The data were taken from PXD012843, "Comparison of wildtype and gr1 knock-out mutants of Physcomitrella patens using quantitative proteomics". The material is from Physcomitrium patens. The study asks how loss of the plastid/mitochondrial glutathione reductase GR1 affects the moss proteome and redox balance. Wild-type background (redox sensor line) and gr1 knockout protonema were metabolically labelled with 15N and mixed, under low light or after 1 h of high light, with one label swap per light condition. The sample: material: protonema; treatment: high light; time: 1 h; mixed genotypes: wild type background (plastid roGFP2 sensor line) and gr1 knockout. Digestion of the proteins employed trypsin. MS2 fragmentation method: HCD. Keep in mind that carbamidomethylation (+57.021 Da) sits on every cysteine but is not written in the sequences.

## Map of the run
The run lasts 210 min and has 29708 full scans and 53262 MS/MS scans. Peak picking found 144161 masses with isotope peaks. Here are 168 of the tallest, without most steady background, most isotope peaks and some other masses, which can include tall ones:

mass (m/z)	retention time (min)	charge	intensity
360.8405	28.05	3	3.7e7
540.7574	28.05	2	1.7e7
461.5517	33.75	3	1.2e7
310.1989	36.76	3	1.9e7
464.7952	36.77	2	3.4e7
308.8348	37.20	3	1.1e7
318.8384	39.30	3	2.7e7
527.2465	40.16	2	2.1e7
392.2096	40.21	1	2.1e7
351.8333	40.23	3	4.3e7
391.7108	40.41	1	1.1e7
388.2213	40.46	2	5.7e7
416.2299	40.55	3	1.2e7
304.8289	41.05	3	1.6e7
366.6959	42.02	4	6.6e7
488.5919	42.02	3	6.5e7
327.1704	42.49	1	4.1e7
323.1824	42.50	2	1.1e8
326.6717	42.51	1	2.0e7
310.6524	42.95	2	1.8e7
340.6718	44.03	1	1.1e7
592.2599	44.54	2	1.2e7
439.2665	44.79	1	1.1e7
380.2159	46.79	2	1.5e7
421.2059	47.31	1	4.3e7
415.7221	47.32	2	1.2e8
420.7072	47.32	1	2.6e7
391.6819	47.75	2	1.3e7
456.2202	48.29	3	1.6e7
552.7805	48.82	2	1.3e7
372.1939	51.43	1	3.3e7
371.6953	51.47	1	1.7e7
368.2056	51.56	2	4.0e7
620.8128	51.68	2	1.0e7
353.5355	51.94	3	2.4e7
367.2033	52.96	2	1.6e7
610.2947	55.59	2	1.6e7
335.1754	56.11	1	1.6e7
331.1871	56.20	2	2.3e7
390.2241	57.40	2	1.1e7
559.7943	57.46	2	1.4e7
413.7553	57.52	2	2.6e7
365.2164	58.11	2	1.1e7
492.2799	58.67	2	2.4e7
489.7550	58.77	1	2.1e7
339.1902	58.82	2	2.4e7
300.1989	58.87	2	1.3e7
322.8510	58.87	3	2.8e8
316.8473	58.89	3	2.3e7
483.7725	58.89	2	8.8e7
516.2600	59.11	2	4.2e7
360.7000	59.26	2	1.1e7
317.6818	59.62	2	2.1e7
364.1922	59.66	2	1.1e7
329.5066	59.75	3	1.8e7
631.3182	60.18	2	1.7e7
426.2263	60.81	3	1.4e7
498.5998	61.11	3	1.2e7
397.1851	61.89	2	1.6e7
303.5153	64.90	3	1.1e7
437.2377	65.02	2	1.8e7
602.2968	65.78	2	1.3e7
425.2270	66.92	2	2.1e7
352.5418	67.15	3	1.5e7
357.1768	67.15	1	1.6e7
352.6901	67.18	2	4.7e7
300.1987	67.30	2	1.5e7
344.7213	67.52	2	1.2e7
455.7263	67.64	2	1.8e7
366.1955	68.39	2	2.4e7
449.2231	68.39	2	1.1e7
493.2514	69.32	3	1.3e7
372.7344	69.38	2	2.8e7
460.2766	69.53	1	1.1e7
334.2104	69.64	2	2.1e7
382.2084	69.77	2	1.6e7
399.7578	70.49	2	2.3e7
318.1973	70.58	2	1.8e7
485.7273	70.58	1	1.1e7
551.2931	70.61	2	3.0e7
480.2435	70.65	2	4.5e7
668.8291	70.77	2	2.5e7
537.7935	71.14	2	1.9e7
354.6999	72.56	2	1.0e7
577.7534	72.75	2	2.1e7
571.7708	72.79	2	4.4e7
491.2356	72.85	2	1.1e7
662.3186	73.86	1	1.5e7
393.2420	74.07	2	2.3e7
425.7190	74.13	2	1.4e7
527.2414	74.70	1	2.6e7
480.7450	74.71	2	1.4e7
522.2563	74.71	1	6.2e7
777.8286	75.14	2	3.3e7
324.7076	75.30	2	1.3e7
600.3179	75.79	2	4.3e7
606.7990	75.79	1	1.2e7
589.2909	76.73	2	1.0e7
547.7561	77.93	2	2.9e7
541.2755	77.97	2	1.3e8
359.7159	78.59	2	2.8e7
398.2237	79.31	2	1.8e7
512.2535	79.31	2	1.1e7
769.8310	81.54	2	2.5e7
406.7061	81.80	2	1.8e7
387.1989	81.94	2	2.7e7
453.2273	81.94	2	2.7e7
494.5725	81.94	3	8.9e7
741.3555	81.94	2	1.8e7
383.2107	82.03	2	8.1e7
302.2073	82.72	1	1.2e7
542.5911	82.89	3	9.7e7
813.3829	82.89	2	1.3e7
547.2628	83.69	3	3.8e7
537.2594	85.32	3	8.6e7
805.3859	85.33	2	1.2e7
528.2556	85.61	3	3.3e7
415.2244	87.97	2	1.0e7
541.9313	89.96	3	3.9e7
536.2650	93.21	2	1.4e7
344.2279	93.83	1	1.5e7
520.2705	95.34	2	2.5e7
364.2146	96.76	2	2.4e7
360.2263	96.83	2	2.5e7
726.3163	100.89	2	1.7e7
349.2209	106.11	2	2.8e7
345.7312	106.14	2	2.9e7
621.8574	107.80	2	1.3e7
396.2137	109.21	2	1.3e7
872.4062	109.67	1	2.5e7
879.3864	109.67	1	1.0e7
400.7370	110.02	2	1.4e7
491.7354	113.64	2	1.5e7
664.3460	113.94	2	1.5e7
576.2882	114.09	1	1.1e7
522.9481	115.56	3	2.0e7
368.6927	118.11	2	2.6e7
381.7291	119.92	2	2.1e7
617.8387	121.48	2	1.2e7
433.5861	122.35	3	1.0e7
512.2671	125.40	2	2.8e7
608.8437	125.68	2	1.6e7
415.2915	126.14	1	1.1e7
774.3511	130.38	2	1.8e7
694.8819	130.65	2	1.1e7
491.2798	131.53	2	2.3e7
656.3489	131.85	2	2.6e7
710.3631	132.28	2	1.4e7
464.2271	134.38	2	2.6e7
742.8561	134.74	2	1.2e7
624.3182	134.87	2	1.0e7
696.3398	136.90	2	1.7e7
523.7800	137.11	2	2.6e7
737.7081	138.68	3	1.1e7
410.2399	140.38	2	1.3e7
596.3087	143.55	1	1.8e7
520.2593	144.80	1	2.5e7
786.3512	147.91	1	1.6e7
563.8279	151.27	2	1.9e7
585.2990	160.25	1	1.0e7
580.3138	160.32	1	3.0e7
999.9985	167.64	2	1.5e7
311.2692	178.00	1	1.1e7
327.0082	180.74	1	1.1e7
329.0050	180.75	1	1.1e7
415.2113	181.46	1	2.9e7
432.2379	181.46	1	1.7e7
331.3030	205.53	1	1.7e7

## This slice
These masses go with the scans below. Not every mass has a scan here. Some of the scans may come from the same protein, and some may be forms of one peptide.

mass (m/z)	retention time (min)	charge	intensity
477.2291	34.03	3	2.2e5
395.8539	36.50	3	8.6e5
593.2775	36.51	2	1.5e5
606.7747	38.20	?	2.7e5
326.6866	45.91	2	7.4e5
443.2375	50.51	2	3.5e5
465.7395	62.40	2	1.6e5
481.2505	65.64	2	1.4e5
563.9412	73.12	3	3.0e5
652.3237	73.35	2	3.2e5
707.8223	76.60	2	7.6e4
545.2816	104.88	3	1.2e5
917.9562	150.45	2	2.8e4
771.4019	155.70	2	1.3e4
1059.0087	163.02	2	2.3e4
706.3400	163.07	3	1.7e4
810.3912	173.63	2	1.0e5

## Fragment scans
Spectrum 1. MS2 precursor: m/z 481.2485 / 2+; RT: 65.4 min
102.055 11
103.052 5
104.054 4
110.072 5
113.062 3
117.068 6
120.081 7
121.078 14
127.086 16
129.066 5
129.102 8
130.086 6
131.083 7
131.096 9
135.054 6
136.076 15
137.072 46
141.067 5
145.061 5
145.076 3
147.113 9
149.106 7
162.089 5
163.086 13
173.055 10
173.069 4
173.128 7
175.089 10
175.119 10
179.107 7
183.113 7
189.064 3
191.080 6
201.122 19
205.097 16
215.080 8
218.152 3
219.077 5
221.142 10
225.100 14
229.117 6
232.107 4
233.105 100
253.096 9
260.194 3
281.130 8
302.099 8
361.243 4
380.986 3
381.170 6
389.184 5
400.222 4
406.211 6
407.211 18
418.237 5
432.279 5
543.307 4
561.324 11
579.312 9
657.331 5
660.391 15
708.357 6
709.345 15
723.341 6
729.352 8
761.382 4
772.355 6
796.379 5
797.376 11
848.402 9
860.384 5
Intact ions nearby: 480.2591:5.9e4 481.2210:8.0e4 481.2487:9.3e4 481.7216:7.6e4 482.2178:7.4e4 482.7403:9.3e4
Hits: {"DGEVEATLK": 0.90}
Source protein: Uncharacterized protein (PHYPA_026167, A0A2K1IRZ5)
Peak assignments: 147.113 is y1 | 260.194 is y2 | 361.243 is y3 | 432.279 is y4 | 561.324 is y5 | 660.391 is y6 | 173.055 is b2 | 302.099 is b3 | 129.102 is y1-H2O | 130.086 is y1-NH3 | 543.307 is y5-H2O | 797.376 is b8-H2O | 145.061 is a2 | 102.055 is E immonium

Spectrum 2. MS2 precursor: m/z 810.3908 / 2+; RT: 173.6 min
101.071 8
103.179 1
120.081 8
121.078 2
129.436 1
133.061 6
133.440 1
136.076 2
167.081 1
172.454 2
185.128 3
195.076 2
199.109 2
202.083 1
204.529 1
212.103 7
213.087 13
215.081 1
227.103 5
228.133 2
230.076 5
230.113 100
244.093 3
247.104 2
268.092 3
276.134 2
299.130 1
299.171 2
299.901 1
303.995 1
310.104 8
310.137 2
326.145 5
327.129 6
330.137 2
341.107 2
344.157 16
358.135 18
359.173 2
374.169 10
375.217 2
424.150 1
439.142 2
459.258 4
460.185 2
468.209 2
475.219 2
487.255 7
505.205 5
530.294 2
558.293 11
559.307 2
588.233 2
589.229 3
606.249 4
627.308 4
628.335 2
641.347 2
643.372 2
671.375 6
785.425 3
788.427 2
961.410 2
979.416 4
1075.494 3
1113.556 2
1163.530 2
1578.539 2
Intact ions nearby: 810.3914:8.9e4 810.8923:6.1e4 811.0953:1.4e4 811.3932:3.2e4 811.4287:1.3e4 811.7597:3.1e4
Hits: {"NDQFTPEFIAINPN": 0.99}
Source protein: Ure2p class glutathione S-transferase (Ure2p1, A9TVV6)
Peak assignments: 133.061 is y1 | 230.113 is y2 | 344.157 is y3 | 788.427 is y7 | 230.076 is b2 | 358.135 is b3 | 505.205 is b4 | 606.249 is b5 | 979.416 is b8 | 1163.530 is b10 | 212.103 is y2-H2O | 213.087 is y2-NH3 | 326.145 is y3-H2O | 327.129 is y3-NH3 | 341.107 is b3-NH3 | 588.233 is b5-H2O | 589.229 is b5-NH3 | 961.410 is b8-H2O | 202.083 is a2 | 330.137 is a3 | 185.128 is internal IA | 199.109 is internal TP | 227.103 is internal PE | 228.133 is internal IN | 244.093 is internal DQ | 276.134 is internal QF | 299.171 is internal AIN | 374.169 is internal PEF | 475.219 is internal FTPE | 487.255 is internal PEFI | 558.293 is internal PEFIA | 671.375 is internal PEFIAI | 101.071 is Q immonium | 120.081 is F immonium

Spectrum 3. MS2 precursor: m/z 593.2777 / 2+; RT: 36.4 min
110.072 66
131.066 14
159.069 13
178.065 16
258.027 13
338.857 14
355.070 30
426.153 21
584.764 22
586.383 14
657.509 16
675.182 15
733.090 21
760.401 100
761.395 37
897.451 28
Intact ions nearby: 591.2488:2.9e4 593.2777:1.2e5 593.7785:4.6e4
Hits: {"CQHPYPVER": 0.90}
Source protein: Ure2p class glutathione S-transferase (Ure2p1, A9TVV6)
Peak assignments: 760.401 is y6 | 897.451 is y7 | 426.153 is b3 | 584.764 is parent-NH3^2 | 110.072 is H immonium

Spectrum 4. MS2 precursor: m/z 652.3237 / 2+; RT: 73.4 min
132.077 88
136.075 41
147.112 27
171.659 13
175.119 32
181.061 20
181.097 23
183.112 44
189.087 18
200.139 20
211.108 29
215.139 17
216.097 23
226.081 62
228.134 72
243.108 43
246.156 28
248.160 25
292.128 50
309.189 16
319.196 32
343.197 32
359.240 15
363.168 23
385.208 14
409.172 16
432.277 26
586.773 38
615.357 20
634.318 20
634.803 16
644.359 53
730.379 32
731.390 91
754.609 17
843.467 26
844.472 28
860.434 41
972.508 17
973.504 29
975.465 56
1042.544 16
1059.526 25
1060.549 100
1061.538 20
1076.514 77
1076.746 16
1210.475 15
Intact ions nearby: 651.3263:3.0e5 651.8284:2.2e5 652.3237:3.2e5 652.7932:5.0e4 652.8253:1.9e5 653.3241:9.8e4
Hits: {"LNTDESPDIATK": 0.99}
Source protein: Thioredoxin domain-containing protein (LOC112283863, A0A2K1KF62)
Peak assignments: 147.112 is y1 | 248.160 is y2 | 319.196 is y3 | 432.277 is y4 | 644.359 is y6 | 731.390 is y7 | 860.434 is y8 | 975.465 is y9 | 1076.514 is y10 | 228.134 is b2 | 586.773 is y11-H2O^2 | 211.108 is b2-NH3 | 200.139 is a2
Probable second peptide in the scan: NQSELDQQLAR (2+, m/z 651.33): 175.119 is y1 | 243.108 is b2 | 246.156 is y2 | 359.240 is y3 | 615.357 is y5 | 730.379 is y6 | 843.467 is y7 | 972.508 is y8

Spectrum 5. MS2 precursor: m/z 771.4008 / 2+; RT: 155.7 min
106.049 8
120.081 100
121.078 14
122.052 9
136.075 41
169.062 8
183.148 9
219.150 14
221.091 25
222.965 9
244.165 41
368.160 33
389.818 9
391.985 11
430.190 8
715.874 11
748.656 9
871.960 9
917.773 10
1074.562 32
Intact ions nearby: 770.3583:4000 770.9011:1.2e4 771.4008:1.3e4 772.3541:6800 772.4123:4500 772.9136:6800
Hits: {"YGFVSDIESVSIPK with an M+1 precursor": 0.85}
Source protein: Uncharacterized protein (LOC112273207, A0A2K1L4J0)
Peak assignments: 244.165 is y2 | 1074.562 is y10 | 221.091 is b2 | 368.160 is b3 | 120.081 is F immonium | 136.075 is Y immonium

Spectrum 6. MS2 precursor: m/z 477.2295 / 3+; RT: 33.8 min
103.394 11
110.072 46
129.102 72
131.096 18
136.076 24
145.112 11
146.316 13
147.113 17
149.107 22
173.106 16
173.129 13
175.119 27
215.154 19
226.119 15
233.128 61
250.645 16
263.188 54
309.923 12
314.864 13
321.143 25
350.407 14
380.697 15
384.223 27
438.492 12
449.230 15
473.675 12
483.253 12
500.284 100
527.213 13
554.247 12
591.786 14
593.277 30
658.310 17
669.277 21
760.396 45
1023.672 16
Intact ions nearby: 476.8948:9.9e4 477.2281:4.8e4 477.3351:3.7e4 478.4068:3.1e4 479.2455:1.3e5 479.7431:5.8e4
Hits: {"DKCQHPYPVER with an M+1 precursor": 0.99}
Source protein: Ure2p class glutathione S-transferase (Ure2p1, A9TVV6)
Peak assignments: 175.119 is y1 | 500.284 is y4 | 250.645 is y4^2 | 760.396 is y6 | 449.230 is y7^2 | 593.277 is y9^2 | 669.277 is b5 | 483.253 is y4-NH3 | 226.119 is b2-H2O | 554.247 is internal KCQH | 110.072 is H immonium | 136.076 is Y immonium

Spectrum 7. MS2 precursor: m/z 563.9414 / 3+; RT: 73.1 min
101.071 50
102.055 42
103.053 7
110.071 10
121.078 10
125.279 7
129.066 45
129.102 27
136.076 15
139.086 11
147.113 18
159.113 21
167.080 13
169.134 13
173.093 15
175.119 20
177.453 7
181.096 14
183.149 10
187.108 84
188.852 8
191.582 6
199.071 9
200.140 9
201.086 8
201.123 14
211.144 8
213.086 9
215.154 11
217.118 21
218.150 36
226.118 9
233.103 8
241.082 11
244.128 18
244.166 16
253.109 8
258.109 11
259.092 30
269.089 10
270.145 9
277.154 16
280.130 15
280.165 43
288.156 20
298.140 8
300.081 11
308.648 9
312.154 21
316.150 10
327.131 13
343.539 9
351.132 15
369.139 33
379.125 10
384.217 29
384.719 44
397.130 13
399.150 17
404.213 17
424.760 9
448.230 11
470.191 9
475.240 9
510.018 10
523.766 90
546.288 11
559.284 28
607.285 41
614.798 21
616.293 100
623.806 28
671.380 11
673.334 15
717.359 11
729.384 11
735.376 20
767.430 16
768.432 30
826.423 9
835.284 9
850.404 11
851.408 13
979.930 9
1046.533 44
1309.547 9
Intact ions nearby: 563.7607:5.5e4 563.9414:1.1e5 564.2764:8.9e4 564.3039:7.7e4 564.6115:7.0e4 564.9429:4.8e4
Hits: {"GAESVEAPVDKPYGDR": 0.99}
Source protein: VOC domain-containing protein (LOC112289468, A9TLX8)
Peak assignments: 175.119 is y1 | 607.285 is y5 | 735.376 is y6 | 850.404 is y7 | 475.240 is y8^2 | 1046.533 is y9 | 523.766 is y9^2 | 559.284 is y10^2 | 623.806 is y11^2 | 673.334 is y12^2 | 129.066 is b2 | 258.109 is b3 | 614.798 is y11-H2O^2 | 327.131 is b4-H2O | 101.071 is a2 | 280.130 is internal EAP-H2O | 298.140 is internal EAP | 312.154 is internal PVD | 316.150 is internal ESV | 102.055 is E immonium | 136.076 is Y immonium

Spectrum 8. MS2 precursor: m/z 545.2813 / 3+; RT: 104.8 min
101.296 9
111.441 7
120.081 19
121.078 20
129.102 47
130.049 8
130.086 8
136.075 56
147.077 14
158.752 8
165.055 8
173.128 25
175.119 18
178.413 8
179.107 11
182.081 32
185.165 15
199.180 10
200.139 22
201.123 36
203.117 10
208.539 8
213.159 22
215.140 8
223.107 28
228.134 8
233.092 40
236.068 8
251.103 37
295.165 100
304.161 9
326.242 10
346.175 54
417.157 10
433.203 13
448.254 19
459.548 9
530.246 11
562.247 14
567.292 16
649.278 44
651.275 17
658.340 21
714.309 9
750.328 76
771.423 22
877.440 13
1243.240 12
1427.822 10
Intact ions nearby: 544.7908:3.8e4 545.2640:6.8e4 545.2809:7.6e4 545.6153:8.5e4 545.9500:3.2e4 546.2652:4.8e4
Hits: {"LKDSVDLLTSEEER": 0.99}
Source protein: J domain-containing protein (LOC112280858, A9RK51)
Peak assignments: 175.119 is y1 | 304.161 is y2 | 433.203 is y3 | 562.247 is y4 | 649.278 is y5 | 750.328 is y6 | 658.340 is b6 | 771.423 is b7

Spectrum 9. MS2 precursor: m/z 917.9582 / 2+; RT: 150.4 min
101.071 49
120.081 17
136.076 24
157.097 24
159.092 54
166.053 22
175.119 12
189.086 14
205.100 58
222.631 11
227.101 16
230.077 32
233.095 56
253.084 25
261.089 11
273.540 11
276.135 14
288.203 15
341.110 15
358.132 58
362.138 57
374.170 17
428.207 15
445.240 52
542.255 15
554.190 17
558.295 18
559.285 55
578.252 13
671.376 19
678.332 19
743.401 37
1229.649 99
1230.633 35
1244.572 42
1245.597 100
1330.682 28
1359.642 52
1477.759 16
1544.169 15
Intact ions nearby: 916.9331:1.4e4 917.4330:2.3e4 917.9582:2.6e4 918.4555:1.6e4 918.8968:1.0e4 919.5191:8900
Compared with scan 2, the neutral mass is about 215.13 Da heavier. Shared peaks include that scan's b2 and b3. Shifted by that mass: scan 2's y2 to 445.240 (y4 here), y3 to 559.285 (y5 here).
Hits: {"NDQFTPEFIAINPNSK": 0.90}
Source protein: Ure2p class glutathione S-transferase (Ure2p1, A9TVV6)
Peak assignments: 445.240 is y4 | 559.285 is y5 | 743.401 is y7 | 1229.649 is y11 | 1330.682 is y12 | 1477.759 is y13 | 230.077 is b2 | 358.132 is b3 | 428.207 is y4-NH3 | 542.255 is y5-NH3 | 558.295 is y10-NH3^2 | 341.110 is b3-NH3 | 374.170 is internal PEF | 671.376 is internal PEFIAI | 101.071 is Q immonium | 120.081 is F immonium

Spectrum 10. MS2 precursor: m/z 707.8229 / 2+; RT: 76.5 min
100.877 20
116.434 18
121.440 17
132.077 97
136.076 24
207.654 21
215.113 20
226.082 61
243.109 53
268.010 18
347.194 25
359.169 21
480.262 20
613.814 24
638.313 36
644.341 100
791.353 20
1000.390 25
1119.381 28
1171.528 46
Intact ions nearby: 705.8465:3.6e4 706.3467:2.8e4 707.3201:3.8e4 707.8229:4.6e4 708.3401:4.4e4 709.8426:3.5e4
Hits: {"NQSDSMIYQAEK with an M+1 precursor": 0.85}
Source protein: Chloroplast Hsp70-2 (D2XNF4)
Peak assignments: 347.194 is y3 | 638.313 is y5 | 1171.528 is y10 | 243.109 is b2 | 226.082 is b2-NH3 | 215.113 is a2 | 136.076 is Y immonium

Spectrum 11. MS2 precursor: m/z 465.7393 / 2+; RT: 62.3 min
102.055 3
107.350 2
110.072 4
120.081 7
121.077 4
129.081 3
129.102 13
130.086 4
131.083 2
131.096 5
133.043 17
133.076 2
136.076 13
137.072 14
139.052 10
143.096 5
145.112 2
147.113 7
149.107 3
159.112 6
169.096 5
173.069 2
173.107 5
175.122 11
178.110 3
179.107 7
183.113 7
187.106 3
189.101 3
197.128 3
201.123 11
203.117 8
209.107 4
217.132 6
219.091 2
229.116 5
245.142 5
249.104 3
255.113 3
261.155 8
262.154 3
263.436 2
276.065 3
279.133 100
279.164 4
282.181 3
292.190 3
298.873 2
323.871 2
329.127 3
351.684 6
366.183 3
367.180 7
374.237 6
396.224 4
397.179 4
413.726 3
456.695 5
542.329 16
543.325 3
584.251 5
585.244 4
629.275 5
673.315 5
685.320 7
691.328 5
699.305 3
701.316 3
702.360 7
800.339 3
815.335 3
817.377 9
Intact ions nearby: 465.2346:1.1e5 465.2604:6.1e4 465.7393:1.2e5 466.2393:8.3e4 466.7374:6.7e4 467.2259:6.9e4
Hits: {"LDCPAINK": 0.99}
Source protein: Chloroplast Hsp70-2 (D2XNF4)
Peak assignments: 147.113 is y1 | 261.155 is y2 | 374.237 is y3 | 542.329 is y5 | 702.360 is y6 | 351.684 is y6^2 | 817.377 is y7 | 229.116 is b2 | 129.102 is y1-H2O | 130.086 is y1-NH3 | 201.123 is a2 | 133.043 is C(cam) immonium

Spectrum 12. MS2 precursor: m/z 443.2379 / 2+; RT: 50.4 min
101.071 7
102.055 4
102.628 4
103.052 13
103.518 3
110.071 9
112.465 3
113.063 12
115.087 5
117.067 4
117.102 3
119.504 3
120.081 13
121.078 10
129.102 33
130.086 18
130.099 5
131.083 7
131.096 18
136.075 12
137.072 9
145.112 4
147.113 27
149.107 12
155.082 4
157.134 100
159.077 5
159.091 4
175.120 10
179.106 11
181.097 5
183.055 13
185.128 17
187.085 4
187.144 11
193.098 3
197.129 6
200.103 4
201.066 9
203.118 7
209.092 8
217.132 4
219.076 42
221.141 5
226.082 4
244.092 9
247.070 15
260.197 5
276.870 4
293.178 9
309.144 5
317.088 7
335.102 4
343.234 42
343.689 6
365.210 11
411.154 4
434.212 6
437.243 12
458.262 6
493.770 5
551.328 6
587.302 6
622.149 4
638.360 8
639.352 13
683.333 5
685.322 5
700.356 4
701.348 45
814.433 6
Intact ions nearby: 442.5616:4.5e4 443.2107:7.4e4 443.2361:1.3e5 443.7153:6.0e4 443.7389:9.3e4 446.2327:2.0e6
Hits: {"ALNEDPVK": 0.99}
Source protein: Uncharacterized protein (PHYPA_026167, A0A2K1IRZ5)
Peak assignments: 147.113 is y1 | 343.234 is y3 | 458.262 is y4 | 587.302 is y5 | 701.348 is y6 | 814.433 is y7 | 185.128 is b2 | 129.102 is y1-H2O | 130.086 is y1-NH3 | 683.333 is y6-H2O | 157.134 is a2 | 102.055 is E immonium

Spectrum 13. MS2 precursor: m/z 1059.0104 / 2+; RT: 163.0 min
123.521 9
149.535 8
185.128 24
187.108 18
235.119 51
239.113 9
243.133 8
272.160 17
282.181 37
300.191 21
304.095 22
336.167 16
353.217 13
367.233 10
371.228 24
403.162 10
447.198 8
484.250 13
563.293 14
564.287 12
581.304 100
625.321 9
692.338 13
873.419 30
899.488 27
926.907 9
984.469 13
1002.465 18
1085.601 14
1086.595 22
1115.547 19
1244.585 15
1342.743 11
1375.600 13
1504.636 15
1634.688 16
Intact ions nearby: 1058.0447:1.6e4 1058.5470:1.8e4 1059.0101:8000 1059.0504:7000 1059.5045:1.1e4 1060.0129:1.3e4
Hits: {"VSIALEEMELEYEPHTIN": 0.99}
Source protein: Ure2p class glutathione S-transferase (Ure2p1, A9TVV6)
Peak assignments: 484.250 is y4 | 581.304 is y5 | 873.419 is y7 | 1375.600 is y11 | 1504.636 is y12 | 187.108 is b2 | 300.191 is b3 | 371.228 is b4 | 1002.465 is b9 | 1115.547 is b10 | 1244.585 is b11 | 563.293 is y5-H2O | 564.287 is y5-NH3 | 692.338 is y6-H2O | 282.181 is b3-H2O | 353.217 is b4-H2O | 984.469 is b9-H2O | 185.128 is internal IA | 235.119 is internal PH | 239.113 is internal HT | 243.133 is internal LE | 272.160 is internal SIA | 336.167 is internal PHT

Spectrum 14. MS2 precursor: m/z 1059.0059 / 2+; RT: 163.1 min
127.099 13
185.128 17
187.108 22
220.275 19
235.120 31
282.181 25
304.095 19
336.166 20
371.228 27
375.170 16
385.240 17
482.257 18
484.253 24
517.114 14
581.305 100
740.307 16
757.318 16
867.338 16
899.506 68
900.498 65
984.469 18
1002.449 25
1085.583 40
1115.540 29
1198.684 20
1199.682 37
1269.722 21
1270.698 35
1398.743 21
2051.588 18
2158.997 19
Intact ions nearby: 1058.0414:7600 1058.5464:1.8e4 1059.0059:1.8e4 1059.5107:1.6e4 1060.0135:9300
Same precursor as scan 13 and at about the same time. Recurring here: scan 13's b2, b4, y4 and y5.
Hits: {"VSIALEEMELEYEPHTIN": 0.90}
Source protein: Ure2p class glutathione S-transferase (Ure2p1, A9TVV6)
Peak assignments: 484.253 is y4 | 581.305 is y5 | 1002.449 is y8 | 1115.540 is y9 | 187.108 is b2 | 371.228 is b4 | 282.181 is b3-H2O | 984.469 is b9-H2O | 336.166 is internal PHT

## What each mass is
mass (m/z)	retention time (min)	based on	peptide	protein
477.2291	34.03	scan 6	DKCQHPYPVER with an M+1 precursor	Ure2p1
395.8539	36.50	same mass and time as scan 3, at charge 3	CQHPYPVER	Ure2p1
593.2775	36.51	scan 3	CQHPYPVER	Ure2p1
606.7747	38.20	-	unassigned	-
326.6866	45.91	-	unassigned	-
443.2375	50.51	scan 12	ALNEDPVK	Uncharacterized protein (A0A2K1IRZ5)
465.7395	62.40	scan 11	LDCPAINK	Chloroplast Hsp70-2 (D2XNF4)
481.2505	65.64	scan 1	DGEVEATLK	Uncharacterized protein (A0A2K1IRZ5)
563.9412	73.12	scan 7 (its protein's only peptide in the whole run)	GAESVEAPVDKPYGDR	VOC domain-containing protein (A9TLX8) (rests on one peptide)
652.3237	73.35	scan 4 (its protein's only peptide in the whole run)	LNTDESPDIATK	Thioredoxin domain-containing protein (A0A2K1KF62) (rests on one peptide)
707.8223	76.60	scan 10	NQSDSMIYQAEK with an M+1 precursor	Chloroplast Hsp70-2 (D2XNF4)
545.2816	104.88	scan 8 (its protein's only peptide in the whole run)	LKDSVDLLTSEEER	J domain-containing protein (A9RK51) (rests on one peptide)
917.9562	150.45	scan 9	NDQFTPEFIAINPNSK	Ure2p1
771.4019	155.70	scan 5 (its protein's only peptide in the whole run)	YGFVSDIESVSIPK with an M+1 precursor	Uncharacterized protein (A0A2K1L4J0) (rests on one peptide)
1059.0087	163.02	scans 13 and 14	VSIALEEMELEYEPHTIN	Ure2p1
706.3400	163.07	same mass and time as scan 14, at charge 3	VSIALEEMELEYEPHTIN	Ure2p1
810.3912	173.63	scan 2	NDQFTPEFIAINPN	Ure2p1

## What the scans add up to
- Scans 1 and 12: 2 peptides of Uncharacterized protein (PHYPA_026167, A0A2K1IRZ5). These scans cover residues 154-161 and 188-196 of its 304 residues.
- Scans 2, 3, 6, 9, 13 and 14: 5 peptides of Ure2p class glutathione S-transferase (Ure2p1, A9TVV6). These scans cover residues 17-34, 38-53 and 125-135 of its 217 residues.
- Scans 10 and 11: 2 peptides of Chloroplast Hsp70-2 (D2XNF4). These scans cover residues 174-181 and 605-616 of its 707 residues.